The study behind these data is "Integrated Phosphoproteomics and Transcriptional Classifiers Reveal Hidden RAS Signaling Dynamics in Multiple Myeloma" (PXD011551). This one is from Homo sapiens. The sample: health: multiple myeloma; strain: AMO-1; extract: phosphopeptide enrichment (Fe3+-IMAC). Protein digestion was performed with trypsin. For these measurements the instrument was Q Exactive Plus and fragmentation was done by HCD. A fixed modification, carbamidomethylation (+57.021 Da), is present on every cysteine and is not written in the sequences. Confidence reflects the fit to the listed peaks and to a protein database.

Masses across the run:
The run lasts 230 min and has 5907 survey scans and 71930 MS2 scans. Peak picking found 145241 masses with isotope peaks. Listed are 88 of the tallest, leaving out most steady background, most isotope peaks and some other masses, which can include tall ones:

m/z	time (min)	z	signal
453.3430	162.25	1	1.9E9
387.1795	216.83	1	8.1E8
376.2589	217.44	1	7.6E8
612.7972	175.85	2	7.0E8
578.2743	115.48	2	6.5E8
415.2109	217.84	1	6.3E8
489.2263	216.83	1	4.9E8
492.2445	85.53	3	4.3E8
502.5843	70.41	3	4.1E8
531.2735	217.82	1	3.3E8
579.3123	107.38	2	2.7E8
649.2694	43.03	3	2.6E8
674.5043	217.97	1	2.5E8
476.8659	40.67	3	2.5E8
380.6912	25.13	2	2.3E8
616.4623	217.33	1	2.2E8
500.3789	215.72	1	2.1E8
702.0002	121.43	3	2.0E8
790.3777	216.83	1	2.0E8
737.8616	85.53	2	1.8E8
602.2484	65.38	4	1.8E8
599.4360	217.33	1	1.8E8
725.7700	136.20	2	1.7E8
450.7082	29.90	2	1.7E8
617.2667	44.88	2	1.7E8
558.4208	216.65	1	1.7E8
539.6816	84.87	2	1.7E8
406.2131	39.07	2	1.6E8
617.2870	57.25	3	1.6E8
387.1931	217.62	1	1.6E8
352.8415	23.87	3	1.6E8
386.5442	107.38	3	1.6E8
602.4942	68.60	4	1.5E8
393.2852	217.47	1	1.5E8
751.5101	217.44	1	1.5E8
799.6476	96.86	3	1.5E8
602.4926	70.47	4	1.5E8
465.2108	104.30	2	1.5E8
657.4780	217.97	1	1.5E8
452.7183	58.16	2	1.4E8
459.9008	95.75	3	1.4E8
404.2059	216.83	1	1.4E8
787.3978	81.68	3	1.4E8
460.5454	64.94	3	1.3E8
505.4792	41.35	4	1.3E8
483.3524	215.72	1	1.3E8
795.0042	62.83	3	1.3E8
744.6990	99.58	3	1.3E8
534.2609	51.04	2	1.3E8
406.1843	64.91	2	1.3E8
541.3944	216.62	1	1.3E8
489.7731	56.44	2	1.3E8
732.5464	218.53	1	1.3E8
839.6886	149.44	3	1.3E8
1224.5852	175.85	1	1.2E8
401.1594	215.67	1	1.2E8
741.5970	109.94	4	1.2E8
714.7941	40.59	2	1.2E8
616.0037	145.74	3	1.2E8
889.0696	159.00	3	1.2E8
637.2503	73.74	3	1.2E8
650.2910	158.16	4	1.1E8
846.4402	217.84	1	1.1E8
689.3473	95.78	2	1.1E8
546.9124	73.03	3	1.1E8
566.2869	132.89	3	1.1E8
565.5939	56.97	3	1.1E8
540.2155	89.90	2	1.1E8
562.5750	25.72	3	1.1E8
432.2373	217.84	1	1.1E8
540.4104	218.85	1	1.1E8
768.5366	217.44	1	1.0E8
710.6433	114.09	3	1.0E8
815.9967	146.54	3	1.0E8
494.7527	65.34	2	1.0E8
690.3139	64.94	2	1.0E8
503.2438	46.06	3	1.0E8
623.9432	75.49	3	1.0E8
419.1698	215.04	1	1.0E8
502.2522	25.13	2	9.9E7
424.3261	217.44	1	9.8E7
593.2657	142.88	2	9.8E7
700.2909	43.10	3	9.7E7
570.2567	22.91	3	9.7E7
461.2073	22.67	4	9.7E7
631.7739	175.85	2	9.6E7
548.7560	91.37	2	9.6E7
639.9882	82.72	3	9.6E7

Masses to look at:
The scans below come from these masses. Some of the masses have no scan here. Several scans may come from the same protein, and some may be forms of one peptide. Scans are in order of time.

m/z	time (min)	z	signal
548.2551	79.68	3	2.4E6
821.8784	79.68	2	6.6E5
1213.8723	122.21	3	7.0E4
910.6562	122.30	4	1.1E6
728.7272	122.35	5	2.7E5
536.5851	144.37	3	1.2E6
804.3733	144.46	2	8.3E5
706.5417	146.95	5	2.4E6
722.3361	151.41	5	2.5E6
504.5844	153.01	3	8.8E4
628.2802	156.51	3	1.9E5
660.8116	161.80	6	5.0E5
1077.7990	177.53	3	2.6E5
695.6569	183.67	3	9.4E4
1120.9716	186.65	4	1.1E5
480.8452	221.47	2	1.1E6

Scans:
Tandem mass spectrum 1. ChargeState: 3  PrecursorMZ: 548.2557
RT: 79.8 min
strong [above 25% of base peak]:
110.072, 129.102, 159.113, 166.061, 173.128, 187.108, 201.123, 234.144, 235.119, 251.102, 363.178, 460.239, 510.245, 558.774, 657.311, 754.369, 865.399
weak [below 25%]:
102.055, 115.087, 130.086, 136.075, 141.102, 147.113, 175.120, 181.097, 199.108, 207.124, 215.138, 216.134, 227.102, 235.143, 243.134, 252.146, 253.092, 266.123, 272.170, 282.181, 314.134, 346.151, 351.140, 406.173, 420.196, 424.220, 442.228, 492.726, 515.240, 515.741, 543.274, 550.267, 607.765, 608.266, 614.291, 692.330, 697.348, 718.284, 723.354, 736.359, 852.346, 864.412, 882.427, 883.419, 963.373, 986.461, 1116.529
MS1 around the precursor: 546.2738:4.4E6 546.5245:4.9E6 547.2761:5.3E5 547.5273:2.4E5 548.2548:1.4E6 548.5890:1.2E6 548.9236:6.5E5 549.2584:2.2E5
Candidates:
#1 VSLEPHQGPGT(ph)PESK	90%
From: Nuclear mitotic apparatus protein 1 (NUMA1, Q14980)
Interpreted peaks: 147.113 is y1, 234.144 is y2, 460.239 is y4, 852.346 is y8, 607.765 is y11^2, 187.108 is b2, 129.102 is y1-H2O, 130.086 is y1-NH3, 216.134 is y2-H2O, 442.228 is y4-H2O, 543.274 is y5-H3PO4, 697.348 is y7-H3PO4, 754.369 is y8-H3PO4, 882.427 is y9-H3PO4, 963.373 is y9-NH3, 510.245 is y10-H3PO4^2, 558.774 is y11-H3PO4^2, 723.354 is y14-H3PO4^2, 282.181 is b3-H2O, 159.113 is a2, 173.128 is int SL-CO, 199.108 is int EP-CO, 201.123 is int SL, 207.124 is int PH-CO, 215.138 is int LE-CO, 227.102 is int EP, 235.119 is int PH, 243.134 is int LE, 266.123 is int HQ, 314.134 is int PES, 363.178 is int PHQ, 420.196 is int PHQG, 102.055 is immonium E, 110.072 is immonium H, 608.266 is y11^2 M+1

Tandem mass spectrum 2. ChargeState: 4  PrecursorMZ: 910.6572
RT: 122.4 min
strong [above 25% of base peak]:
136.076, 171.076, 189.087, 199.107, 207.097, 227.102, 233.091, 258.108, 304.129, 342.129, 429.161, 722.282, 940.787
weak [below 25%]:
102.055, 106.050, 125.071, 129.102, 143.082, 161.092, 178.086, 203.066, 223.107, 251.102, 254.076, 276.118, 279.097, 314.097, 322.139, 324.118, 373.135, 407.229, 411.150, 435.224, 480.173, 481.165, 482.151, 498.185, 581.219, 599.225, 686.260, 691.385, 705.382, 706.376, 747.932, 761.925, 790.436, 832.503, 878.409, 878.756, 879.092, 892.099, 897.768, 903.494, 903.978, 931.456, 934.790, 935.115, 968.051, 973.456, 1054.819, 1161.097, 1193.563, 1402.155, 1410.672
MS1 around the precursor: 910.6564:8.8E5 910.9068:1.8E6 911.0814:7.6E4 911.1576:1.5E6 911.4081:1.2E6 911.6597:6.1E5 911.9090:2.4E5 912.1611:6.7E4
Candidates:
#1 YSAILKRPGTQGHLGPEKEEEES(ph)DGEPEDSSTS	90%
From: DIS3-like exonuclease 2 (DIS3L2, Q8IYB7)
Interpreted peaks: 106.050 is y1, 207.097 is y2, 722.282 is y7, 251.102 is b2, 322.139 is b3, 435.224 is b4, 832.503 is b7, 705.382 is b13^2, 761.925 is b14^2, 790.436 is b15^2, 1161.097 is b21^2, 189.087 is y2-H2O, 276.118 is y3-H2O, 233.091 is b2-H2O, 304.129 is b3-H2O, 1410.672 is b26-H3PO4^2, 223.107 is a2, 407.229 is a4, 324.118 is int PED-H2O, 342.129 is int PED, 429.161 is int PEDS, 102.055 is immonium E, 136.076 is immonium Y

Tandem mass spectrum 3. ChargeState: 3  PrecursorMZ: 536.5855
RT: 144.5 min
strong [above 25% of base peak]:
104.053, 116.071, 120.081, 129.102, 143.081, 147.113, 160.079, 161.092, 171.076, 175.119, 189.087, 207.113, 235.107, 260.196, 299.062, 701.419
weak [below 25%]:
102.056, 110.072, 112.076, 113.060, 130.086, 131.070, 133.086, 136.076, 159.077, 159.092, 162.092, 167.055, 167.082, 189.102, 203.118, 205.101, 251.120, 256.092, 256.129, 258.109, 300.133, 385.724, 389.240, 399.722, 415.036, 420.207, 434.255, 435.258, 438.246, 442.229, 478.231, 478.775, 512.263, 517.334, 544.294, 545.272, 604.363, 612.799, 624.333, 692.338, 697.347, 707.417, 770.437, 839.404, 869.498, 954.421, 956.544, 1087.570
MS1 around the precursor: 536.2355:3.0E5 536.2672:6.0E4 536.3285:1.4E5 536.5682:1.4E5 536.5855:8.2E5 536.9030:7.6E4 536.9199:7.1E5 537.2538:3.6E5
Candidates:
#1 STSFMSVS(ph)PSKEIK	99%
From: DEP domain-containing mTOR-interacting protein (DEPTOR, Q8TB45)
Interpreted peaks: 147.113 is y1, 260.196 is y2, 389.240 is y3, 517.334 is y4, 604.363 is y5, 701.419 is y6, 189.087 is b2, 129.102 is y1-H2O, 130.086 is y1-NH3, 770.437 is y7-H3PO4, 385.724 is y7-H3PO4^2, 435.258 is y8-H3PO4^2, 956.544 is y9-H3PO4, 478.775 is y9-H3PO4^2, 544.294 is y10-H3PO4^2, 171.076 is b2-H2O, 258.109 is b3-H2O, 161.092 is a2, 442.229 is int PSKE, 102.056 is immonium E, 104.053 is immonium M, 120.081 is immonium F

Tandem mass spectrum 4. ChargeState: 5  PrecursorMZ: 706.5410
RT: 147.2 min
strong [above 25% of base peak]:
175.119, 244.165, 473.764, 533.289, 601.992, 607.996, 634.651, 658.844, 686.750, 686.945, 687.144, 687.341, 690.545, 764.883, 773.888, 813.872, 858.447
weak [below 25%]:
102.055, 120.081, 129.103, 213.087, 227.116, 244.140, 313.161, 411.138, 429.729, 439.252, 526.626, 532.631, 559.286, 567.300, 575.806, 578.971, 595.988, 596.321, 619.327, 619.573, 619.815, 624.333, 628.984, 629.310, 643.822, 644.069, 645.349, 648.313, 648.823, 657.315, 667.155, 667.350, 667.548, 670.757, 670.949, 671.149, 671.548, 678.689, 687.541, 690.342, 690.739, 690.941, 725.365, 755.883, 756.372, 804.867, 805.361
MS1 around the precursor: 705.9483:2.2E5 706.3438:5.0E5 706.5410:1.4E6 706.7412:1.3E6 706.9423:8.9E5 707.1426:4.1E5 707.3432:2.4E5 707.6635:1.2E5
Candidates:
#1 SRS(ph)PITTNHRPSPDPEQRPLRS(ph)PLDNMIR at M+1	65%
#2 SRSPITTNHRPS(ph)PDPEQRPLRS(ph)PLDNMIR at M+1	20%
From: Transcription factor ETV6 (ETV6, P41212)
Interpreted peaks, taking the likeliest candidate: 175.119 is y1, 533.289 is y4, 648.313 is y5, 858.447 is y7, 429.729 is y7^2, 559.286 is y13^3, 634.651 is y15^3, 244.140 is b2, 411.138 is b3, 813.872 is b14^2, 687.341 is y11-H2O^2, 227.116 is b2-NH3, 313.161 is b3-H3PO4, 805.361 is b7-H2O, 658.844 is b12-H3PO4^2, 764.883 is b14-H3PO4^2, 804.867 is b14-H2O^2, 686.750 is precursor-H3PO4^5, 102.055 is immonium E, 686.945 is precursor-H3PO4^5 M+1, 687.144 is precursor-H3PO4^5 M+2

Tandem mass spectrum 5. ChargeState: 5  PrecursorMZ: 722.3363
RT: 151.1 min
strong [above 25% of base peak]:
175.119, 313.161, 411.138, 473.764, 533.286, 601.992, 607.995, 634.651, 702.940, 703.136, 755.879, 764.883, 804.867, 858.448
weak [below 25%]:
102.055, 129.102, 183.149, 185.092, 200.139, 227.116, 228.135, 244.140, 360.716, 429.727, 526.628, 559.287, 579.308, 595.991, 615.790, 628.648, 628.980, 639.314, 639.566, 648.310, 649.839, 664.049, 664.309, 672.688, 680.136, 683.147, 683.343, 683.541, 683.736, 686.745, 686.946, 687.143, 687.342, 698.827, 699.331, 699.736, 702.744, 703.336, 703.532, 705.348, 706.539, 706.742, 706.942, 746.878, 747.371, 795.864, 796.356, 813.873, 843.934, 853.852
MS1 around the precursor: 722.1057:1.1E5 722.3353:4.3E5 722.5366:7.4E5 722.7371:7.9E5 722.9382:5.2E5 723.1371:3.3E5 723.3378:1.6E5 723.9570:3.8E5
Candidates:
#1 SRS(ph)PITTNHRPS(ph)PDPEQRPLRS(ph)PLDNMIR	80%
From: Transcription factor ETV6 (ETV6, P41212), if the peptide is right
Interpreted peaks: 175.119 is y1, 533.286 is y4, 648.310 is y5, 858.448 is y7, 429.727 is y7^2, 559.287 is y13^3, 634.651 is y15^3, 705.348 is y17^3, 244.140 is b2, 411.138 is b3, 615.790 is b10^2, 664.309 is b11^2, 853.852 is b14^2, 639.314 is y10-NH3^2, 687.342 is y11-H2O^2, 227.116 is b2-NH3, 313.161 is b3-H3PO4, 698.827 is b12-H3PO4^2, 804.867 is b14-H3PO4^2, 702.744 is precursor-H3PO4^5, 102.055 is immonium E, 699.331 is b12-H3PO4^2 M+1, 702.940 is precursor-H3PO4^5 M+1, 703.136 is precursor-H3PO4^5 M+2, 703.336 is precursor-H3PO4^5 M+3

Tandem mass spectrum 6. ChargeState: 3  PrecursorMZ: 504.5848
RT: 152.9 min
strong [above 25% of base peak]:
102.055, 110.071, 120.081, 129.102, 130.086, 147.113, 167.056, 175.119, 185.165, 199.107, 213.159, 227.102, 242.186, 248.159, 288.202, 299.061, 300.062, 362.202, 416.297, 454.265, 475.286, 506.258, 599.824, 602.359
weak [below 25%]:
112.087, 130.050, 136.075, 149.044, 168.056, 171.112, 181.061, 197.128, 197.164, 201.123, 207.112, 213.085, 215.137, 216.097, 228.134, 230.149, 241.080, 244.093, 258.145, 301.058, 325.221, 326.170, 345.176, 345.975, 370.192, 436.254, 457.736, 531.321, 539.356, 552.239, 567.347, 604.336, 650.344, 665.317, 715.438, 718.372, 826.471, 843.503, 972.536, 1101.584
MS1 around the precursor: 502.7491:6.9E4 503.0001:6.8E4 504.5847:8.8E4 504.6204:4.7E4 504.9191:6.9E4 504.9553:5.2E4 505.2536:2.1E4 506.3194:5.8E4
Candidates:
#1 KLT(ph)ELENELNTK	99%
From: Afadin (AFDN, P55196)
Interpreted peaks: 147.113 is y1, 248.159 is y2, 362.202 is y3, 475.286 is y4, 604.336 is y5, 718.372 is y6, 242.186 is b2, 552.239 is b4, 665.317 is b5, 129.102 is y1-H2O, 130.086 is y1-NH3, 230.149 is y2-H2O, 345.176 is y3-NH3, 325.221 is b3-H3PO4, 454.265 is b4-H3PO4, 567.347 is b5-H3PO4, 102.055 is immonium E

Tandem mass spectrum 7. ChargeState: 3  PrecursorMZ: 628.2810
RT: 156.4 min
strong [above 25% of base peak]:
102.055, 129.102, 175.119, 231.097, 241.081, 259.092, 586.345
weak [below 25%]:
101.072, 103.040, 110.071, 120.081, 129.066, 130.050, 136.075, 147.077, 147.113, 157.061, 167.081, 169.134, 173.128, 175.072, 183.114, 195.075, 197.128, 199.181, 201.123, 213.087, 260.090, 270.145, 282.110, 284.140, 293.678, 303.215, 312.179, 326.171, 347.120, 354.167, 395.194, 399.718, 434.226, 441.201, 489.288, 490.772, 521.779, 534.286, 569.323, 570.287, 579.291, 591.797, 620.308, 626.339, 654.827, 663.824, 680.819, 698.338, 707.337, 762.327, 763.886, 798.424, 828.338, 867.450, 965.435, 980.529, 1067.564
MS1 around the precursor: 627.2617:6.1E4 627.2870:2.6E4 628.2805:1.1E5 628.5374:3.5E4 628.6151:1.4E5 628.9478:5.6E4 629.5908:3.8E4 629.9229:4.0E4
Candidates:
#1 EELSSGDSLS(ph)PDPWKR	99%
From: Afadin (AFDN, P55196)
Interpreted peaks: 175.119 is y1, 303.215 is y2, 489.288 is y3, 586.345 is y4, 293.678 is y4^2, 798.424 is y6, 399.718 is y6^2, 965.435 is y7, 259.092 is b2, 569.323 is y4-NH3, 867.450 is y7-H3PO4, 434.226 is y7-H3PO4^2, 980.529 is y8-H3PO4, 490.772 is y8-H3PO4^2, 1067.564 is y9-H3PO4, 534.286 is y9-H3PO4^2, 591.797 is y10-H3PO4^2, 620.308 is y11-H3PO4^2, 663.824 is y12-H3PO4^2, 707.337 is y13-H3PO4^2, 763.886 is y14-H3PO4^2, 241.081 is b2-H2O, 354.167 is b3-H2O, 441.201 is b4-H2O, 102.055 is a1, 231.097 is a2, 147.077 is int SS-CO, 157.061 is int SS-H2O, 173.128 is int LS-CO, 175.072 is int SS, 183.114 is int LS-H2O, 201.123 is int LS, 213.087 is int PD, 284.140 is int PW, 347.120 is int SSGD

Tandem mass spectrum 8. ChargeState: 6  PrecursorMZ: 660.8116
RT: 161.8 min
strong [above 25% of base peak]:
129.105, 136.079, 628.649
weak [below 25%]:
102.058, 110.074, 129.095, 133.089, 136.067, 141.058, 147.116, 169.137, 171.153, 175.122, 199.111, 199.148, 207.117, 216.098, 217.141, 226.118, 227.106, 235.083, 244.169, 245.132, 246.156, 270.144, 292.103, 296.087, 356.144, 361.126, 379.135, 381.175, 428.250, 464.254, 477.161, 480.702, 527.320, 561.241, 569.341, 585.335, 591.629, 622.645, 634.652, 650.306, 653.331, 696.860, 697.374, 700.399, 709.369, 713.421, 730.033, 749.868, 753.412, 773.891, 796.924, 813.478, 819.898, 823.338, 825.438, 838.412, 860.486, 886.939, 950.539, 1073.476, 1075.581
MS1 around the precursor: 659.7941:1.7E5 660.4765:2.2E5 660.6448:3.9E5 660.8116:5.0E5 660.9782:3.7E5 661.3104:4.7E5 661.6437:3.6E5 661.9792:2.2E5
Candidates:
#1 VVKPESNDKETEAAYES(ph)DIPEELCGHHLPQQSLK at M+2	45%
#2 VVKPESNDKETEAAY(ph)ESDIPEELCGHHLPQQSLK at M+2	35%
From: DIS3-like exonuclease 2 (DIS3L2, Q8IYB7)
Interpreted peaks, taking the likeliest candidate: 700.399 is y6, 813.478 is y7, 950.539 is y8, 709.369 is y12^2, 773.891 is y13^2, 838.412 is y14^2, 886.939 is y15^2, 591.629 is y15^3, 749.868 is b14^2, 585.335 is y5-H2O

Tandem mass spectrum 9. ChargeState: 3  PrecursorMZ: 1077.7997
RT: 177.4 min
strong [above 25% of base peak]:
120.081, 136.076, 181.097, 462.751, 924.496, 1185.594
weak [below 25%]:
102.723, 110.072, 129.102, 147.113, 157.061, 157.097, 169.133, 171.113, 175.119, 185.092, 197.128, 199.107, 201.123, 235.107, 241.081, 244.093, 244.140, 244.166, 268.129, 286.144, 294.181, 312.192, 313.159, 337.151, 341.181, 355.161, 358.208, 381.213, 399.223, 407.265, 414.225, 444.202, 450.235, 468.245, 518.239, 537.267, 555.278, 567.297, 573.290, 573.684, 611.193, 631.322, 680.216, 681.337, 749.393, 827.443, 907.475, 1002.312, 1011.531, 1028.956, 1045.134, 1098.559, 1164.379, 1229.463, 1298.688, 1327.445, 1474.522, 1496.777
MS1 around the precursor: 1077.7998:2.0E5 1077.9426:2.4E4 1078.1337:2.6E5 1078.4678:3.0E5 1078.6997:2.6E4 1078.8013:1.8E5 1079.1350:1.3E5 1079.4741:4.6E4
Candidates:
#1 RSS(ph)MSSCGSSGYFSSSPTLSSSPPVLCNPK	65%
#2 RS(ph)SMSSCGSSGYFSSSPTLSSSPPVLCNPK	20%
#3 RSSMS(ph)SCGSSGYFSSSPTLSSSPPVLCNPK	5%
From: DEP domain-containing mTOR-interacting protein (DEPTOR, Q8TB45)
Interpreted peaks, taking the likeliest candidate: 147.113 is y1, 244.166 is y2, 358.208 is y3, 518.239 is y4, 631.322 is y5, 827.443 is y7, 414.225 is y7^2, 924.496 is y8, 462.751 is y8^2, 1011.531 is y9, 1098.559 is y10, 1185.594 is y11, 1298.688 is y12, 1496.777 is y14, 244.140 is b2, 1164.379 is b11, 1327.445 is b12, 1474.522 is b13, 129.102 is y1-H2O, 341.181 is y3-NH3, 907.475 is y8-NH3, 313.159 is b3-H3PO4, 444.202 is b4-H3PO4, 1002.312 is b9-H2O, 573.684 is b11-H2O^2, 1229.463 is b12-H3PO4, 1045.134 is precursor-H3PO4^3, 157.097 is int SP-CO, 169.133 is int PV-CO, 171.113 is int PT-CO, 181.097 is int PT-H2O, 185.092 is int SP, 197.128 is int PV, 199.107 is int PT, 201.123 is int LS, 235.107 is int FS, 294.181 is int PPV, 312.192 is int PTL, 381.213 is int SPPV, 399.223 is int SPTL, 407.265 is int PPVL, 567.297 is int PPVLC, 573.290 is int PTLSSS, 681.337 is int PPVLCN, 120.081 is immonium F, 136.076 is immonium Y

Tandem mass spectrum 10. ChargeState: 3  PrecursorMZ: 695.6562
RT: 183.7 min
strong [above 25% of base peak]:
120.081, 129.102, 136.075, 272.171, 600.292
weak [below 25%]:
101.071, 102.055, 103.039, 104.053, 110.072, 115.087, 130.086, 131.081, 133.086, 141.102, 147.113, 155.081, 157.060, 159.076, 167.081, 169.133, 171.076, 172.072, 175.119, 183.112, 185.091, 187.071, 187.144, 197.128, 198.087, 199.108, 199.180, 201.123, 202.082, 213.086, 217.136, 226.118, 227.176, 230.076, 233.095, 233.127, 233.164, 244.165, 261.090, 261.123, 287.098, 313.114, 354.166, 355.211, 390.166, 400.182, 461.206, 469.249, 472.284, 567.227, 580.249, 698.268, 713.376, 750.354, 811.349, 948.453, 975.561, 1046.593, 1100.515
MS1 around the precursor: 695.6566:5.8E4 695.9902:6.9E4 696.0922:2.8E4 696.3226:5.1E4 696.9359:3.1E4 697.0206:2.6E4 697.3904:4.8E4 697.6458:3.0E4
Candidates:
#1 LLSNSQTLGNDMLMNT(ph)PR	90%
From: TIMELESS-interacting protein (TIPIN, Q9BVW5)
Interpreted peaks: 175.119 is y1, 272.171 is y2, 567.227 is y4, 698.268 is y5, 811.349 is y6, 227.176 is b2, 355.211 is y3-H3PO4, 469.249 is y4-H3PO4, 600.292 is y5-H3PO4, 713.376 is y6-H3PO4, 199.180 is a2, 287.098 is int GND, 400.182 is int LGND, 101.071 is immonium Q, 104.053 is immonium M

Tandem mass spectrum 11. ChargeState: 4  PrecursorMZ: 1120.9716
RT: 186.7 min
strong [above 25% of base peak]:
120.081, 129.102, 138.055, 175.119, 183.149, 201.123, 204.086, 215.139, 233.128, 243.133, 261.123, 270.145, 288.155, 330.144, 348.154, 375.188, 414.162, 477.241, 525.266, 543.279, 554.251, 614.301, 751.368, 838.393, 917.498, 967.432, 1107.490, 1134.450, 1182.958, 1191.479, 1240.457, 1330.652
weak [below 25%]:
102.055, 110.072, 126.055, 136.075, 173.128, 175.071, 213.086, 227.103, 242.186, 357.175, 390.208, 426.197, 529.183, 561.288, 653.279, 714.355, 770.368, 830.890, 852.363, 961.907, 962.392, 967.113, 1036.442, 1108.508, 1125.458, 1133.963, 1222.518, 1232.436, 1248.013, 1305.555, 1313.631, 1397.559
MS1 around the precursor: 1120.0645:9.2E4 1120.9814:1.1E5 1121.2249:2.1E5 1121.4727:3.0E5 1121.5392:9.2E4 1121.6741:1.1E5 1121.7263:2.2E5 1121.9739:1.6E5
Candidates:
#1 SSISSVLKDPDSNPYSLLDNTES(ph)DQTADTDAS(ph)ESHHSTNR	35%
#2 SSISSVLKDPDSNPYSLLDNT(ph)ESDQTADTDAS(ph)ESHHSTNR	30%
#3 SSISSVLKDPDSNPYSLLDNTESDQT(ph)ADTDAS(ph)ESHHSTNR	15%
#4 SSISSVLKDPDSNPYSLLDNTESDQTADT(ph)DAS(ph)ESHHSTNR	5%
From: RNA-binding protein FXR1 (FXR1, P51114)
Interpreted peaks, taking the likeliest candidate: 175.119 is y1, 390.208 is y3, 477.241 is y4, 614.301 is y5, 838.393 is y7, 967.432 is y8, 175.071 is b2, 288.155 is b3, 375.188 is b4, 561.288 is b6, 917.498 is b9, 1330.652 is b13, 714.355 is b14^2, 1107.490 is y10-H3PO4, 554.251 is y10-H3PO4^2, 1222.518 is y11-H3PO4, 1182.958 is y21-H3PO4^2, 1240.457 is y22-H3PO4^2, 270.145 is b3-H2O, 357.175 is b4-H2O, 543.279 is b6-H2O, 1313.631 is b13-NH3, 830.890 is b16-NH3^2, 173.128 is int SI-CO, 201.123 is int SI, 213.086 is int DP, 233.128 is int PY-CO, 242.186 is int LK, 261.123 is int PY, 330.144 is int PYS-H2O, 348.154 is int PYS, 414.162 is int PDSN, 102.055 is immonium E, 110.072 is immonium H, 136.075 is immonium Y

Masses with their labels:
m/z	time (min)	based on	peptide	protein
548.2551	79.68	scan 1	VSLEPHQGPGT(ph)PESK	NUMA1
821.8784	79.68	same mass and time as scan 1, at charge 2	VSLEPHQGPGT(ph)PESK	NUMA1
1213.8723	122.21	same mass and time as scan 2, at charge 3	YSAILKRPGTQGHLGPEKEEEES(ph)DGEPEDSSTS	DIS3L2
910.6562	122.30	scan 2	YSAILKRPGTQGHLGPEKEEEES(ph)DGEPEDSSTS	DIS3L2
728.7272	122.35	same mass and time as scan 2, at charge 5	YSAILKRPGTQGHLGPEKEEEES(ph)DGEPEDSSTS	DIS3L2
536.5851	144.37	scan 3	STSFMSVS(ph)PSKEIK	DEPTOR
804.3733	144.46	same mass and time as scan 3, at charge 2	STSFMSVS(ph)PSKEIK	DEPTOR
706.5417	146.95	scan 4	SRS(ph)PITTNHRPSPDPEQRPLRS(ph)PLDNMIR at M+1 (site uncertain)	ETV6
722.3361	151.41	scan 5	SRS(ph)PITTNHRPS(ph)PDPEQRPLRS(ph)PLDNMIR (uncertain)	ETV6, if the peptide is right
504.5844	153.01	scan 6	KLT(ph)ELENELNTK	AFDN
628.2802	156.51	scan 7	EELSSGDSLS(ph)PDPWKR	AFDN
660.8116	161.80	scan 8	VVKPESNDKETEAAYES(ph)DIPEELCGHHLPQQSLK at M+2 (site uncertain)	DIS3L2
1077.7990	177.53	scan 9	RSS(ph)MSSCGSSGYFSSSPTLSSSPPVLCNPK (site uncertain)	DEPTOR
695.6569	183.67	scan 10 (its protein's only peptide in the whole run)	LLSNSQTLGNDMLMNT(ph)PR	TIPIN (rests on one peptide)
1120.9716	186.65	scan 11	SSISSVLKDPDSNPYSLLDNTES(ph)DQTADTDAS(ph)ESHHSTNR (site uncertain)	FXR1
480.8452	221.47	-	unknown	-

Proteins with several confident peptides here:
- Scans 2 and 8: 2 peptides of DIS3-like exonuclease 2 (DIS3L2, Q8IYB7). These scans cover residues 123-156 and 853-885 of its 885 residues.
- Scans 3 and 9: 2 peptides of DEP domain-containing mTOR-interacting protein (DEPTOR, Q8TB45). These scans cover residues 258-271 and 278-307 of its 409 residues.
- Scans 6 and 7: 2 peptides of Afadin (AFDN, P55196). These scans cover residues 1503-1518 and 1813-1824 of its 1824 residues.